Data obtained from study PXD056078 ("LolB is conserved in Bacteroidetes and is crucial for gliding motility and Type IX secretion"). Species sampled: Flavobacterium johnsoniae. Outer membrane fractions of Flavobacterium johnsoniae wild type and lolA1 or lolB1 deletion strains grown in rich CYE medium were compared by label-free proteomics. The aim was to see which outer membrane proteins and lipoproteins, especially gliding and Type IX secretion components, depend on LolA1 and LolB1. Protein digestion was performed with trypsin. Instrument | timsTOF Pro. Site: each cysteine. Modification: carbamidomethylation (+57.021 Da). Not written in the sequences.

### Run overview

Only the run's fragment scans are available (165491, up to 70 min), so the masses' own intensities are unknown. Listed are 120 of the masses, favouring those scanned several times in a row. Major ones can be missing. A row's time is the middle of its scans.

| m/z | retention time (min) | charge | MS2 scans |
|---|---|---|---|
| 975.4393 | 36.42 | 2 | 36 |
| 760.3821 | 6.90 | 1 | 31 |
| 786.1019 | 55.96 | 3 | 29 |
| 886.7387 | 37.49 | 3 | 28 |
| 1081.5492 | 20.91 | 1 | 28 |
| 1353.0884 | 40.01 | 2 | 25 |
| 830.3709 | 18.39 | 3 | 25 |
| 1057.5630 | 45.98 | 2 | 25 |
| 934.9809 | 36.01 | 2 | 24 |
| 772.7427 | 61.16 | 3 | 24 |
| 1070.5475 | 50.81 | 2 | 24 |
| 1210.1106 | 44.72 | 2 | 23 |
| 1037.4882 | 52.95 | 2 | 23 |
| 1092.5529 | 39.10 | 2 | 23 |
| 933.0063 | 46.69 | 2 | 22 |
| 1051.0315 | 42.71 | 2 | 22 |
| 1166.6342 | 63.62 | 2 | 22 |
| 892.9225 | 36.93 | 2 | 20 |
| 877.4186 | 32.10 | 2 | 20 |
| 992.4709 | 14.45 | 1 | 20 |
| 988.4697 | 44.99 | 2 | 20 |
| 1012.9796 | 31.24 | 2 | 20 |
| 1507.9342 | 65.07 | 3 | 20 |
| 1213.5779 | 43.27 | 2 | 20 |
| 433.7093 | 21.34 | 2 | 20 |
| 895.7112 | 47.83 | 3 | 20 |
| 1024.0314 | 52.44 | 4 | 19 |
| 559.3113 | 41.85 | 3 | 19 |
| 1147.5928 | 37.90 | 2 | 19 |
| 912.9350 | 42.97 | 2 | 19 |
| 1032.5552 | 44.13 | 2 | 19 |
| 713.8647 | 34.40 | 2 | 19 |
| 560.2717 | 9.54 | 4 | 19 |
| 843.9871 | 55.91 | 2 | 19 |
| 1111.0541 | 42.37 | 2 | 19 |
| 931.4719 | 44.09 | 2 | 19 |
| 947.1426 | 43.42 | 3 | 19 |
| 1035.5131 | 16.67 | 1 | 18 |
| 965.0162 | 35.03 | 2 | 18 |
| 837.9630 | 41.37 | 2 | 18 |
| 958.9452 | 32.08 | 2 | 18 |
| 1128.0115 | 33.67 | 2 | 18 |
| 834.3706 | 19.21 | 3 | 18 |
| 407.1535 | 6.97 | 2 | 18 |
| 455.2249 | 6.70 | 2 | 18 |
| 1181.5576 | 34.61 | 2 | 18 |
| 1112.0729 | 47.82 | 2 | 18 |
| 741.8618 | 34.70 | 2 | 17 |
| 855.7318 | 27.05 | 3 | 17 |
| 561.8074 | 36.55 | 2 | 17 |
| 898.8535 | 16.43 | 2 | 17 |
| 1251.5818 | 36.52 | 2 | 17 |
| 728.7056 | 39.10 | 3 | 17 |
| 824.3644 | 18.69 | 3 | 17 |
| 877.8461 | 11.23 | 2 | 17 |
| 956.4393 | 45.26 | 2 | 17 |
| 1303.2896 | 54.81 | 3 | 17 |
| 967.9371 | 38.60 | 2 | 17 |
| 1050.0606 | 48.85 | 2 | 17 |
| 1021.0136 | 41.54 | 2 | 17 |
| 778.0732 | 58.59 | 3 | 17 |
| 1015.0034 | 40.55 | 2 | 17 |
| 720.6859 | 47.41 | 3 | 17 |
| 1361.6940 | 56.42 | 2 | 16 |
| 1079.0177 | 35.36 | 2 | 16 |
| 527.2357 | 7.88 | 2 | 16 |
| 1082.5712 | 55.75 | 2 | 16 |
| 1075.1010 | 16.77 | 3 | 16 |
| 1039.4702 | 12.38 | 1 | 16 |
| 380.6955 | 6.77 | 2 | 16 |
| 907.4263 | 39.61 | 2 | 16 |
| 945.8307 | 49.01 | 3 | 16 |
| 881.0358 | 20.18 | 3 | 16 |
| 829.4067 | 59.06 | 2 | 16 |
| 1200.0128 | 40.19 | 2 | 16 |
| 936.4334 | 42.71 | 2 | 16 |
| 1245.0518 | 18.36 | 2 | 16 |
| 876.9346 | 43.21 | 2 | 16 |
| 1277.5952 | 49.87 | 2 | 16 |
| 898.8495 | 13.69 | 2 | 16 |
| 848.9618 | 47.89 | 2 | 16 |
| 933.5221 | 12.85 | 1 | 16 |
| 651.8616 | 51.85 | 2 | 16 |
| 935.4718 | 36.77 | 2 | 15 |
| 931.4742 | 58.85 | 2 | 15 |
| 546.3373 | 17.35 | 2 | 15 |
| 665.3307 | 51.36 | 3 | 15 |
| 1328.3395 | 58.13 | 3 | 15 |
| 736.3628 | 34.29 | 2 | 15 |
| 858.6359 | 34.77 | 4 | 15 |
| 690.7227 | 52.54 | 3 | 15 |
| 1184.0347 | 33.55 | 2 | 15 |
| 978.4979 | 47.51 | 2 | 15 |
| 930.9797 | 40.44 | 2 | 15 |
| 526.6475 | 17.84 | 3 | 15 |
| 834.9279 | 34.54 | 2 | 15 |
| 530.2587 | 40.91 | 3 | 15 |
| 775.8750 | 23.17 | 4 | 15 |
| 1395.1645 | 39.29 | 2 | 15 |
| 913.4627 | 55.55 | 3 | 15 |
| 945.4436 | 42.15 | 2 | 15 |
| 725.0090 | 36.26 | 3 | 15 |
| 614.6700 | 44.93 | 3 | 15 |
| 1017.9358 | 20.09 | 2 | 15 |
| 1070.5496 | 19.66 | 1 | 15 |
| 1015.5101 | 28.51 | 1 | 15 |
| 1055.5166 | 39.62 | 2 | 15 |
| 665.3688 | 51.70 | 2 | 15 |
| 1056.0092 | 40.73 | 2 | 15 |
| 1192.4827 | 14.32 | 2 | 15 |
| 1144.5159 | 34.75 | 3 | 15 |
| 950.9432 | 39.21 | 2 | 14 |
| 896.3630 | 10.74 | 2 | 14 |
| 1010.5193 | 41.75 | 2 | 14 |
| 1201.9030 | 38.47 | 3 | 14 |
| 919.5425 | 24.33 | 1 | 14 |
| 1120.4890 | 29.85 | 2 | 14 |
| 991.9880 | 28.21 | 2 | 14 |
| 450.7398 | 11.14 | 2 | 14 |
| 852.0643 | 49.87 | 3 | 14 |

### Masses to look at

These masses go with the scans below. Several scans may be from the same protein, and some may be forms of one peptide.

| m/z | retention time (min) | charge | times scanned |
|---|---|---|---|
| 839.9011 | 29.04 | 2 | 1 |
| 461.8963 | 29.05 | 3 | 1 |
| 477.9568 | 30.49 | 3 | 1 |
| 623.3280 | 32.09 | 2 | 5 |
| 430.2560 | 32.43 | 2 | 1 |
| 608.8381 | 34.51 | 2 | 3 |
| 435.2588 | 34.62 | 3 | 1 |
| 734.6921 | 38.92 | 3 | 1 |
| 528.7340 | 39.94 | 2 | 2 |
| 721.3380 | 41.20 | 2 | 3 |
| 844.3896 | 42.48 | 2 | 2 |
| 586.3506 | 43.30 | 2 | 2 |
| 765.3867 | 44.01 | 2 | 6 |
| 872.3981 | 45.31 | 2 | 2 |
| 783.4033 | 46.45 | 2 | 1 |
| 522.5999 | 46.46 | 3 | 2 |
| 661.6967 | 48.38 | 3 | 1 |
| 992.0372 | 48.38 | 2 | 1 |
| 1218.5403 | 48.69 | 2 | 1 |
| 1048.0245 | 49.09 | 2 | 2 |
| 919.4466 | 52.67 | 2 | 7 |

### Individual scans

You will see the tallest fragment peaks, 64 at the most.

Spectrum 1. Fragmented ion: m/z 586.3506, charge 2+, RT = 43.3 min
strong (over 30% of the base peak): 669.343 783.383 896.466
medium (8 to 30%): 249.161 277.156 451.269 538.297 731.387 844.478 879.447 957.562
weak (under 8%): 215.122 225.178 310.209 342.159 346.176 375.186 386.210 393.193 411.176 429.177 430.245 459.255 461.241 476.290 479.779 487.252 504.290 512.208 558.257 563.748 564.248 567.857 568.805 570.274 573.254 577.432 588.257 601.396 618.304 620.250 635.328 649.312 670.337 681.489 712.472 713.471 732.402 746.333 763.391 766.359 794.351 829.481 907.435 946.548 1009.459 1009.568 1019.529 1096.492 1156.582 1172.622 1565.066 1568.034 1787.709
Peak labels: 957.562 is y8, 731.387 is y6, 844.478 is y7, 618.304 is y5, 310.209 is b3-H2O
Plausible peptides:
1. TILLLDQDLK, high
Likely also present: YLLNMSYLR/2 at m/z 586.81, with 277.156 is b2, 451.269 is y3, 538.297 is y4, 669.343 is y5, 783.383 is y6, 896.466 is y7

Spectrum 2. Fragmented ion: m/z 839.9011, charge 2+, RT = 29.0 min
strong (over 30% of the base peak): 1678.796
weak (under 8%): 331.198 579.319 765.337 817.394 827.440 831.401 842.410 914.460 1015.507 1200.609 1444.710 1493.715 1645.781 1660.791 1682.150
Peak labels: no ion series assigned
Plausible peptides: no reliable match

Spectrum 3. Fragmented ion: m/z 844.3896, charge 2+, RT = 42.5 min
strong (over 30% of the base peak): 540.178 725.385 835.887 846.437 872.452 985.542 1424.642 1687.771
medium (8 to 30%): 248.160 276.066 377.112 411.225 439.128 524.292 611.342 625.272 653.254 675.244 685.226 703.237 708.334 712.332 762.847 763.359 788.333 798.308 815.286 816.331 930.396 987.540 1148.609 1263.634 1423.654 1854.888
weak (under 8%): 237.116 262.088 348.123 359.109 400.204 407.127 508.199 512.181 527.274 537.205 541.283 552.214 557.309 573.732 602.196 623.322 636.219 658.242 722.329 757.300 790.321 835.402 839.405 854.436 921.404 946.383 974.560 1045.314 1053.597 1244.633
Peak labels: 872.452 is y7, 985.542 is y8, 725.385 is y6, 1687.771 is prec, 540.178 is b4, 835.887 is prec-NH3++, 1263.634 is y10, 411.225 is y3, 439.128 is CDY internal, 1423.654 is y11, 1148.609 is y9, 712.332 is y11++, 703.237 is b5, 377.112 is TCD internal, 675.244 is a5, 248.160 is y2, 788.333 is a6, 611.342 is y5, 685.226 is b5-H2O, 798.308 is b6-H2O, 762.847 is y12++, 816.331 is b6, 276.066 is CD internal, 262.088 is TC internal, 512.181 is a4, 854.436 is y7-H2O, 552.214 is CDYL internal, 623.322 is y10-H2O++
Plausible peptides:
1. YTCDYLFNSIYTK, very high

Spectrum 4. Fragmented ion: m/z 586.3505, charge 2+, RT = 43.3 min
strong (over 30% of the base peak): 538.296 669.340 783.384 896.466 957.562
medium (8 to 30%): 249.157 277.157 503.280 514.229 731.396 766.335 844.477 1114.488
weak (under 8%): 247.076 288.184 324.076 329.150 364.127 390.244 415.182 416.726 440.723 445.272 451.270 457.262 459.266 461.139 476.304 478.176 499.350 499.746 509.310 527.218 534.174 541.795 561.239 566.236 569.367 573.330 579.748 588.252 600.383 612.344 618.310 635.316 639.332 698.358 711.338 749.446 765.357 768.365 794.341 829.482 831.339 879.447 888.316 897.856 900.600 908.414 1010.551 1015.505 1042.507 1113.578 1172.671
The same precursor as scan 1 and at about the same time. Recurring here: scan 1's y5, y6, y7 and y8.
Peak labels: 957.562 is y8, 731.396 is y6, 844.477 is y7, 503.280 is y4, 618.310 is y5
Plausible peptides:
1. TILLLDQDLK, very high
Likely also present: YLLNMSYLR/2 at m/z 586.81, with 277.157 is b2, 451.270 is y3, 538.296 is y4, 669.340 is y5, 783.384 is y6, 896.466 is y7

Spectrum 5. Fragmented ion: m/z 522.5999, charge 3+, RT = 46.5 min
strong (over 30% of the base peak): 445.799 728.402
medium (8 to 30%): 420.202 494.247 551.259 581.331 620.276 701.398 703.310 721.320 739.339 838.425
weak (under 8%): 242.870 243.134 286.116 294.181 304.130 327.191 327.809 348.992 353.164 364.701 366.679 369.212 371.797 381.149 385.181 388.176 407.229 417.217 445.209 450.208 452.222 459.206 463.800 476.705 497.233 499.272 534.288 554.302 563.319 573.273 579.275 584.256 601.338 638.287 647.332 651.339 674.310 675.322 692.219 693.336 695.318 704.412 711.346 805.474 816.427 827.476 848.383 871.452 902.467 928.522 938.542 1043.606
Peak labels: 728.402 is y6, 739.339 is b7, 620.276 is b6-H2O, 721.320 is b7-H2O, 581.331 is y5, 551.259 is b5, 381.149 is b3, 638.287 is b6, 827.476 is y7, 499.272 is y9-H2O++, 294.181 is y2, 364.701 is y6++, 711.346 is a7, 563.319 is y5-H2O, 928.522 is y8
Plausible peptides:
1. HNELGSTVFSSLFK, very high

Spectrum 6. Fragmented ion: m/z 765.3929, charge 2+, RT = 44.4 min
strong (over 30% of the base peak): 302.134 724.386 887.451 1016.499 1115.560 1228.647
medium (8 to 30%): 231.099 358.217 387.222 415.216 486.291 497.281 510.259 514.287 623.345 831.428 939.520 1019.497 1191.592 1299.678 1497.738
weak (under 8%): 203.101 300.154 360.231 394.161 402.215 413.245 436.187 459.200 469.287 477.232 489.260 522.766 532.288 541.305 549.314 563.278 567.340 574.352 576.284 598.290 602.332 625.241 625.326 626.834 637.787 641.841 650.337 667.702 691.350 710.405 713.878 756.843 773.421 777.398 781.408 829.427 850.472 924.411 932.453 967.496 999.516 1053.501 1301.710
Peak labels: 1016.499 is y8, 302.134 is b3, 1115.560 is y9, 887.451 is y7, 1228.647 is y10, 724.386 is y6, 1299.678 is y11, 510.259 is y4, 623.345 is y5, 387.222 is a4, 514.287 is b5, 415.216 is b4, 231.099 is b2, 486.291 is a5, 625.326 is b6-H2O, 650.337 is y11++, 203.101 is a2, 641.841 is y11-NH3++, 394.161 is EYT internal, 477.232 is LFSE internal
Plausible peptides:
1. TEALVEYTLFSEK, very high

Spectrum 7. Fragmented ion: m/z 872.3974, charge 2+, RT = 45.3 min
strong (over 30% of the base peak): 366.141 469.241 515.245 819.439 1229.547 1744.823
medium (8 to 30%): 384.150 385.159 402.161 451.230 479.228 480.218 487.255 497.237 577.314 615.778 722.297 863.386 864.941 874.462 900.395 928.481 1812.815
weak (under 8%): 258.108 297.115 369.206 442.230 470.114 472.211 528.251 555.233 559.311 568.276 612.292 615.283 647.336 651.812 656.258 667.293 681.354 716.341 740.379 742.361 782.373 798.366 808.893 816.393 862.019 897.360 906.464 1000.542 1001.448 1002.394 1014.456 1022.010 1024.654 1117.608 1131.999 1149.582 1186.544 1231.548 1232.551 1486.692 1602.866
Peak labels: 1229.547 is y9, 515.245 is b5, 384.150 is b4-H2O, 497.237 is b5-H2O, 577.314 is y4, 402.161 is b4, 863.386 is prec-H2O++, 900.395 is y6, 612.292 is b6, 615.283 is y9++, 740.379 is y5, 1486.692 is y12, 297.115 is b3-H2O, 258.108 is b2, 1001.448 is y7
Plausible peptides:
1. EQGSIPMTCYPFWK, very high

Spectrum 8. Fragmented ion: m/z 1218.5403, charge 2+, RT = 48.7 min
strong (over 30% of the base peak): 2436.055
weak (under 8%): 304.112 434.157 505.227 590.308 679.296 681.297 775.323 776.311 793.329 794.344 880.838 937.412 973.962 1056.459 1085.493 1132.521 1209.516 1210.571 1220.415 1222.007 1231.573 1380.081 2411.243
Peak labels: 2436.055 is prec, 793.329 is b7, 679.296 is b6, 776.311 is b7-NH3, 1231.573 is y10, 1209.516 is prec-H2O++, 590.308 is y5, 304.112 is b3, 775.323 is b7-H2O
Plausible peptides:
1. SESEVFNPDEATFMDFSVEQK, high

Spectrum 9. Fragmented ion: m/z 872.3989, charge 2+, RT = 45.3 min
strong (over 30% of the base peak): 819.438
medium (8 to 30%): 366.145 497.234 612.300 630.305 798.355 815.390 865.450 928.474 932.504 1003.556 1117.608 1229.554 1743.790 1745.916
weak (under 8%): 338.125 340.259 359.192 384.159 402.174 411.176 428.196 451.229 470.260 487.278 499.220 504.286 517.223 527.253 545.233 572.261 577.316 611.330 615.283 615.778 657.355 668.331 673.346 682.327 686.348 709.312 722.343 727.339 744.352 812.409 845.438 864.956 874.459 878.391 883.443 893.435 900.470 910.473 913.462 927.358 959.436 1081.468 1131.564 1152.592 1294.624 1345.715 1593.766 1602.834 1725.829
The same precursor as scan 7 and at about the same time. Shared peaks include that scan's b6, y4, y9 and y9++.
Peak labels: 1743.790 is prec, 497.234 is b5-H2O, 1229.554 is y9, 612.300 is b6, 384.159 is b4-H2O, 577.316 is y4, 615.283 is y9++
Plausible peptides:
1. EQGSIPMTCYPFWK, low

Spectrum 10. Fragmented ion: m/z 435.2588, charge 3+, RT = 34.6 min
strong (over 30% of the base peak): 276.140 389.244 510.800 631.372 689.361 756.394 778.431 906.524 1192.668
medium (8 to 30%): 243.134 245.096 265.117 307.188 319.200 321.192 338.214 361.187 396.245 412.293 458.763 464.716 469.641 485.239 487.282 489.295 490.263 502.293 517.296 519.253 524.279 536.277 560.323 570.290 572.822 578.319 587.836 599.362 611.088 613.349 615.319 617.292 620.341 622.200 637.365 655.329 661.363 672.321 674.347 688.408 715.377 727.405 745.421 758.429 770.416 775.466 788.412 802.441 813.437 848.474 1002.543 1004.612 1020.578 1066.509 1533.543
Peak labels: 778.431 is y6, 631.372 is y5, 906.524 is y7, 389.244 is y3, 510.800 is y8++, 307.188 is y5-H2O++, 1020.578 is y8, 802.441 is b7, 1002.543 is y8-H2O, 613.349 is y5-H2O
Plausible peptides:
1. LGINKFEIIEK, very high

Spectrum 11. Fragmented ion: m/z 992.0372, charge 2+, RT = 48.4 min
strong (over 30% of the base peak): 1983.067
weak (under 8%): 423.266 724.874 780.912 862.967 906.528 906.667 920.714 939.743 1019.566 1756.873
Peak labels: 1983.067 is prec, 423.266 is y3, 1756.873 is y14, 906.528 is y7, 780.912 is b13++
Plausible peptides:
1. LLTAEEYEKEIQLYLK, low

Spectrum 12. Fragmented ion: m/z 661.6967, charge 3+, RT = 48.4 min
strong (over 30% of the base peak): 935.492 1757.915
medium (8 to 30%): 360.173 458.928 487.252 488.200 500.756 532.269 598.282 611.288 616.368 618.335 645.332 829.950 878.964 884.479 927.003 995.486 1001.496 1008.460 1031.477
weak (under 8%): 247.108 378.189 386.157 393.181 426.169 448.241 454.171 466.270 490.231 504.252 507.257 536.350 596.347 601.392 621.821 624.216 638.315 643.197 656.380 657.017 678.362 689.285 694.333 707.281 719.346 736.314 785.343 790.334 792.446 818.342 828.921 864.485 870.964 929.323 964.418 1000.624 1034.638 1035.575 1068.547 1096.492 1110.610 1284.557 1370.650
Peak labels: 935.492 is y15++, 878.964 is y14++, 1034.638 is y8, 536.350 is y4
Plausible peptides:
1. LLTAEEYEKEIQLYLK, high

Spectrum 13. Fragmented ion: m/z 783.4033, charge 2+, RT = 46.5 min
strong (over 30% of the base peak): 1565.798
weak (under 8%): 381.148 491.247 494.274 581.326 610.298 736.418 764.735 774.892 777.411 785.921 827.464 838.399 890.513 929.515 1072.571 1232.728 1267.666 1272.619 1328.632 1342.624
The same neutral mass as scan 5, at another charge and at about the same time. Shared peaks include that scan's b3, y5 and y7.
Peak labels: 1565.798 is prec, 774.892 is prec-NH3++, 1072.571 is y10, 838.399 is b8, 581.326 is y5, 381.148 is b3, 827.464 is y7, 1272.619 is b12
Plausible peptides:
1. HNELGSTVFSSLFK, high

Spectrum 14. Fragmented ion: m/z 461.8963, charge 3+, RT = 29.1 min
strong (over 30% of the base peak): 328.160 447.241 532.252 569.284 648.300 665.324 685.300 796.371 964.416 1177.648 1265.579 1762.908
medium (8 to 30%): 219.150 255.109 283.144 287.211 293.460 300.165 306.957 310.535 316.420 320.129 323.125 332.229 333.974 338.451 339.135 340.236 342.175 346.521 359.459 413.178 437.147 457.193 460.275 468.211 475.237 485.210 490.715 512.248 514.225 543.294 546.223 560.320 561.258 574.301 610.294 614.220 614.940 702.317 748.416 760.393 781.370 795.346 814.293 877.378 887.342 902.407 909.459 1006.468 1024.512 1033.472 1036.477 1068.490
Peak labels: no ion series assigned
Plausible peptides: no peptide assigned

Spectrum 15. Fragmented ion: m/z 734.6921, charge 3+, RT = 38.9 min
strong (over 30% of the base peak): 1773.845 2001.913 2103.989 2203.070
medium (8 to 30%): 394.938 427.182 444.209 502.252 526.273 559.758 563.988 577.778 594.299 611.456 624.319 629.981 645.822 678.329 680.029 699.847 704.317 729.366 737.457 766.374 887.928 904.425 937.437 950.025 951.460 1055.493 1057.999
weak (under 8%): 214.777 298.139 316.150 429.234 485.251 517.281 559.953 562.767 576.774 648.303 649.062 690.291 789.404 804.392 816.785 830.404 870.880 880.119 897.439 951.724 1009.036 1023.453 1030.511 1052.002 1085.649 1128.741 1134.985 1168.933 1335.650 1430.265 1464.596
Peak labels: 2001.913 is y17, 1773.845 is y15, 444.209 is TDIN internal, 699.847 is b12++, 951.460 is y8, 594.299 is y10++, 485.251 is THVF internal, 298.139 is b3-H2O, 804.392 is y7, 830.404 is y14++, 1052.002 is y18++, 316.150 is b3, 429.234 is b4, 648.303 is y5, 576.774 is b10++
Plausible peptides:
1. VTDINELETHVFVGTEENR, very high

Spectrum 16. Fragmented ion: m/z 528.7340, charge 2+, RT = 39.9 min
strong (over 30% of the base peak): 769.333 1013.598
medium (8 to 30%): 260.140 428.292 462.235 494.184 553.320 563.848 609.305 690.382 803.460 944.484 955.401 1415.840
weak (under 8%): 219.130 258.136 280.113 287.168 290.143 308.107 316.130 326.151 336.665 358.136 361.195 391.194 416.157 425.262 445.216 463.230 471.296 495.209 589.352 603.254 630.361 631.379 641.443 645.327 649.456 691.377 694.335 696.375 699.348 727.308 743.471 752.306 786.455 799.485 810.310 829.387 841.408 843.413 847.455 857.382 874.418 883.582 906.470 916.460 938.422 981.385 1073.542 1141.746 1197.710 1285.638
Peak labels: 769.333 is y5, 955.401 is y6, 609.305 is y4, 494.184 is WCF internal, 462.235 is y3, 260.140 is a2, 752.306 is y5-NH3, 445.216 is y3-NH3
Plausible peptides:
1. TWCFWEK, very high

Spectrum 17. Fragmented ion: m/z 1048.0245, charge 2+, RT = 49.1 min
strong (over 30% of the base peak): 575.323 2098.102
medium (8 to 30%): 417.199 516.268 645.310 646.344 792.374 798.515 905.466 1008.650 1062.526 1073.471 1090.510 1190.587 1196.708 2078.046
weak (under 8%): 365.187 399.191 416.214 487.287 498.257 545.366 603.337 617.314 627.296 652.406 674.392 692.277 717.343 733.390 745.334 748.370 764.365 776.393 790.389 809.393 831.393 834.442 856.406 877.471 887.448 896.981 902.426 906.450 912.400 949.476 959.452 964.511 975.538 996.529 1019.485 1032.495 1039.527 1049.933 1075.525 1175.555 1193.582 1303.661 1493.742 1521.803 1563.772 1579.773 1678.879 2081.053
Peak labels: 575.323 is y5, 905.466 is b8, 792.374 is b7, 417.199 is b4, 1190.587 is y11, 516.268 is b5, 1062.526 is y10, 645.310 is b6, 365.187 is y3, 834.442 is y8, 1303.661 is y12, 627.296 is b6-H2O, 877.471 is a8, 733.390 is y7, 1678.879 is y15, 1039.527 is prec-NH3++, 1579.773 is y14, 887.448 is b8-H2O, 399.191 is b4-H2O, 790.389 is y14++, 617.314 is a6, 498.257 is b5-H2O
Plausible peptides:
1. SSELVEFLQNNTSAPLSMK, very high

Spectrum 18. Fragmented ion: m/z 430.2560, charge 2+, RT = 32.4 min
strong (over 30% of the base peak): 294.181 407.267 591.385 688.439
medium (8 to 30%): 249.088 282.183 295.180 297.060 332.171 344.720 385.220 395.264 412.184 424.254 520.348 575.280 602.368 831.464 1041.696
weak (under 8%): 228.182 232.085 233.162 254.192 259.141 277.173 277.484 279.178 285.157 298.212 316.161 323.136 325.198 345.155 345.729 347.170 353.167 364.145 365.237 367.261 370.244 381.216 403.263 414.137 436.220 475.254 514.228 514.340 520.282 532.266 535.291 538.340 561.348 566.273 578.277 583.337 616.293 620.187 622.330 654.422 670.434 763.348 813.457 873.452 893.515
Peak labels: 688.439 is y6, 591.385 is y5, 294.181 is y2, 407.267 is y3, 344.720 is y6++, 282.183 is PAL internal, 395.264 is PALI internal, 520.348 is y4, 323.136 is b4-NH3, 436.220 is b5-NH3, 298.212 is ALI internal
Plausible peptides:
1. GNPALIFK, very high

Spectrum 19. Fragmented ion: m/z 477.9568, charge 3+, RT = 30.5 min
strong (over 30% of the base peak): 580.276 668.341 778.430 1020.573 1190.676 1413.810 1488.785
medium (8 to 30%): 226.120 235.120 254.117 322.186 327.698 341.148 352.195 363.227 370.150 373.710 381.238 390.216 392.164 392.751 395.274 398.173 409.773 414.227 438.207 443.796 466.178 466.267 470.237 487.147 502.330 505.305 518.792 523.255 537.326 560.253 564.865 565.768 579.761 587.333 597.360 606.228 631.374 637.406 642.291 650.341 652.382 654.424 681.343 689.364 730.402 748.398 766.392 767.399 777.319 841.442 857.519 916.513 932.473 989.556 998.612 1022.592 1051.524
Against scan 10, the neutral mass is about 128.09 Da heavier. Recurring here: scan 10's y5, y6 and y8.
Peak labels: 778.430 is y6, 1190.676 is y10, 1020.573 is y8, 654.424 is b6, 631.374 is y5, 502.330 is y4, 390.216 is NKF internal, 637.406 is b6-NH3, 587.333 is y10-NH3++, 652.382 is y11++
Plausible peptides:
1. KLGINKFEIIEK, very high

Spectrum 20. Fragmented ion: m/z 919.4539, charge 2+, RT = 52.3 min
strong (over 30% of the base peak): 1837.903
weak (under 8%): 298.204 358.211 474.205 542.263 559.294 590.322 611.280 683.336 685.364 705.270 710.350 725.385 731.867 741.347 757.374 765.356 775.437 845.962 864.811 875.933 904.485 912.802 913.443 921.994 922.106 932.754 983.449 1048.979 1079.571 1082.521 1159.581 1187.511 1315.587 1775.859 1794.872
Peak labels: no ion series assigned
Plausible peptides: no reliable match

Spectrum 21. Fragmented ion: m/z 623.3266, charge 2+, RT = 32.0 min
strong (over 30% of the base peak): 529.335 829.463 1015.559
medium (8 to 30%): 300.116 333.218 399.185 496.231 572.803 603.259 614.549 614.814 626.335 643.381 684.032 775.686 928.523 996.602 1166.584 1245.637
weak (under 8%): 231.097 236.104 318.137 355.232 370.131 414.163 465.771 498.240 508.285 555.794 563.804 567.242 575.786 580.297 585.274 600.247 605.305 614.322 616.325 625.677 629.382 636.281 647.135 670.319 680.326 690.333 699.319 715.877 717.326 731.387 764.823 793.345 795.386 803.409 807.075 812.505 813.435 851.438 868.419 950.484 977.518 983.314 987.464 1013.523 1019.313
Peak labels: 1015.559 is y9, 829.463 is y7, 529.335 is y5, 928.523 is y8, 643.381 is y6, 614.814 is prec-NH3++, 399.185 is b4-H2O, 572.803 is y10++, 300.116 is b3-H2O, 333.218 is y3, 508.285 is y9++, 614.322 is prec-H2O++, 699.319 is b6-H2O, 563.804 is y10-H2O++, 585.274 is b5-H2O, 717.326 is b6, 231.097 is b2
Plausible peptides:
1. TESVWNPVVSK, very high

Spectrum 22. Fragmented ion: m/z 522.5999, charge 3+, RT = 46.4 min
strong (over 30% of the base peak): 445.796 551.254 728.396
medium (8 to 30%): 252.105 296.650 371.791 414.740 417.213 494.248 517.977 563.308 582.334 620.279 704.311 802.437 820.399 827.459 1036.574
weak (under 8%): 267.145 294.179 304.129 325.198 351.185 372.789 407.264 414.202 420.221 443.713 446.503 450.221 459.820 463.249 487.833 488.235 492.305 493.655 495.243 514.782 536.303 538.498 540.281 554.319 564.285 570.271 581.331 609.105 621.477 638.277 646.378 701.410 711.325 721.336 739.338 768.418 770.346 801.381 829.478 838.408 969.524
Same precursor as scan 5 and at about the same time. Recurring here: scan 5's b5, b6, b7, y2, y5, y6 and y7.
Peak labels: 728.396 is y6, 551.254 is b5, 620.279 is b6-H2O, 820.399 is b8-H2O, 252.105 is b2, 563.308 is y5-H2O, 827.459 is y7, 721.336 is b7-H2O, 581.331 is y5, 294.179 is y2, 638.277 is b6, 407.264 is y3, 838.408 is b8, 739.338 is b7
Plausible peptides:
1. HNELGSTVFSSLFK, very high

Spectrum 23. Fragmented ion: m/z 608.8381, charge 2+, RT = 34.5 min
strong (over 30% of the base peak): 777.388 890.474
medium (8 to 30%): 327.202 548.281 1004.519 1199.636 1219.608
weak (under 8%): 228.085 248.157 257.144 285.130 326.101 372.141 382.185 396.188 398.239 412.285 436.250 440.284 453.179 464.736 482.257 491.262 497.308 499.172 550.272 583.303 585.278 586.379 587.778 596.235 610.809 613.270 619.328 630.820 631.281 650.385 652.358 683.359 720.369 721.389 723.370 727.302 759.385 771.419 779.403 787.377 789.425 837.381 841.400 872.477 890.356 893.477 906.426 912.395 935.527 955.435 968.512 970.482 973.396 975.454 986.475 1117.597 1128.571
Peak labels: 777.388 is y8, 890.474 is y9, 1004.519 is y10, 327.202 is b3, 548.281 is y5, 720.369 is y7, 491.262 is y4, 759.385 is y8-H2O, 398.239 is LNIG internal, 619.328 is y6, 440.284 is b4, 1117.597 is y11, 652.358 is b7-NH3, 248.157 is y2, 497.308 is b5
Plausible peptides:
1. VLNIGTAGGWTK, very high

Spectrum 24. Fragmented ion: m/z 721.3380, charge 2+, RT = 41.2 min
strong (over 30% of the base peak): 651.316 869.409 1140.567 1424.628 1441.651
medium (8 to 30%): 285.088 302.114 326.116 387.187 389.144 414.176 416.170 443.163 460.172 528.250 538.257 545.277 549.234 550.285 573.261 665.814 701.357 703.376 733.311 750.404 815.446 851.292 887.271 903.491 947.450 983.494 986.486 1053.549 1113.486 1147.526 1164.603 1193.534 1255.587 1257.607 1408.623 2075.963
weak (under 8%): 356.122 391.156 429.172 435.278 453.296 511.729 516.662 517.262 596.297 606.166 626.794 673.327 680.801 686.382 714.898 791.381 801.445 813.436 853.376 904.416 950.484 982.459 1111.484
Peak labels: 869.409 is y7, 1140.567 is y10, 651.316 is y5, 1053.549 is y9, 302.114 is b2, 387.187 is DSAL internal, 389.144 is b3, 573.261 is b5, 1255.587 is y11, 429.172 is ANEN internal, 791.381 is b7
Plausible peptides:
1. WDSALFANENFK, high

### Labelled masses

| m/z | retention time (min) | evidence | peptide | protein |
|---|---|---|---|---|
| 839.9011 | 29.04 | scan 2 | no label | - |
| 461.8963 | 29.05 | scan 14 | no label | - |
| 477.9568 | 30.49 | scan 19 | KLGINKFEIIEK | Lycopene beta and epsilon cyclase (A5FLG7) |
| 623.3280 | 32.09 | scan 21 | TESVWNPVVSK | Lycopene beta and epsilon cyclase (A5FLG7) |
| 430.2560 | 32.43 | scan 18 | GNPALIFK | Lycopene beta and epsilon cyclase (A5FLG7) |
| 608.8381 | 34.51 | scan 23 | VLNIGTAGGWTK | Lycopene beta and epsilon cyclase (A5FLG7) |
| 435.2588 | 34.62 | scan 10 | LGINKFEIIEK | Lycopene beta and epsilon cyclase (A5FLG7) |
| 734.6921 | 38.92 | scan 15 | VTDINELETHVFVGTEENR | Lycopene beta and epsilon cyclase (A5FLG7) |
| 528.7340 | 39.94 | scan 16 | TWCFWEK | Lycopene beta and epsilon cyclase (A5FLG7) |
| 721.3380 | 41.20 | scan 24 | WDSALFANENFK | Lycopene beta and epsilon cyclase (A5FLG7) |
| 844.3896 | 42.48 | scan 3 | YTCDYLFNSIYTK | Lycopene beta and epsilon cyclase (A5FLG7) |
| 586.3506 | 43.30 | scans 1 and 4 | TILLLDQDLK | Lycopene beta and epsilon cyclase (A5FLG7) |
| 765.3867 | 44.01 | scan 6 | TEALVEYTLFSEK | Lycopene beta and epsilon cyclase (A5FLG7) |
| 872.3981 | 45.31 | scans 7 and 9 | EQGSIPMTCYPFWK | Lycopene beta and epsilon cyclase (A5FLG7) |
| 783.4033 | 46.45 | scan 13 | HNELGSTVFSSLFK | Lycopene beta and epsilon cyclase (A5FLG7) |
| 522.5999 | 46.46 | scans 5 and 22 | HNELGSTVFSSLFK | Lycopene beta and epsilon cyclase (A5FLG7) |
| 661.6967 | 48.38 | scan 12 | LLTAEEYEKEIQLYLK | Lycopene beta and epsilon cyclase (A5FLG7) |
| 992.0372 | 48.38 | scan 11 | LLTAEEYEKEIQLYLK (uncertain) | Lycopene beta and epsilon cyclase (A5FLG7), if the peptide is right |
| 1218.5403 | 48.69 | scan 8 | SESEVFNPDEATFMDFSVEQK | Lycopene beta and epsilon cyclase (A5FLG7) |
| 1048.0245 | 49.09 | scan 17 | SSELVEFLQNNTSAPLSMK | Lycopene beta and epsilon cyclase (A5FLG7) |
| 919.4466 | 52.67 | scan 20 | no label | - |

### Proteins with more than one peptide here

- Scans 1, 3, 4, 5, 6, 7, 8, 10, 12, 13, 15, 16, 17, 18, 19, 21, 22, 23 and 24: 16 peptides of Lycopene beta and epsilon cyclase (Fjoh_0926, A5FLG7). These scans cover residues 37-46, 52-69, 71-82, 121-152, 175-195, 209-263, 269-280, 294-312, 334-347 and 349-356 of its 389 residues. Scans 9 and 11 may belong here too.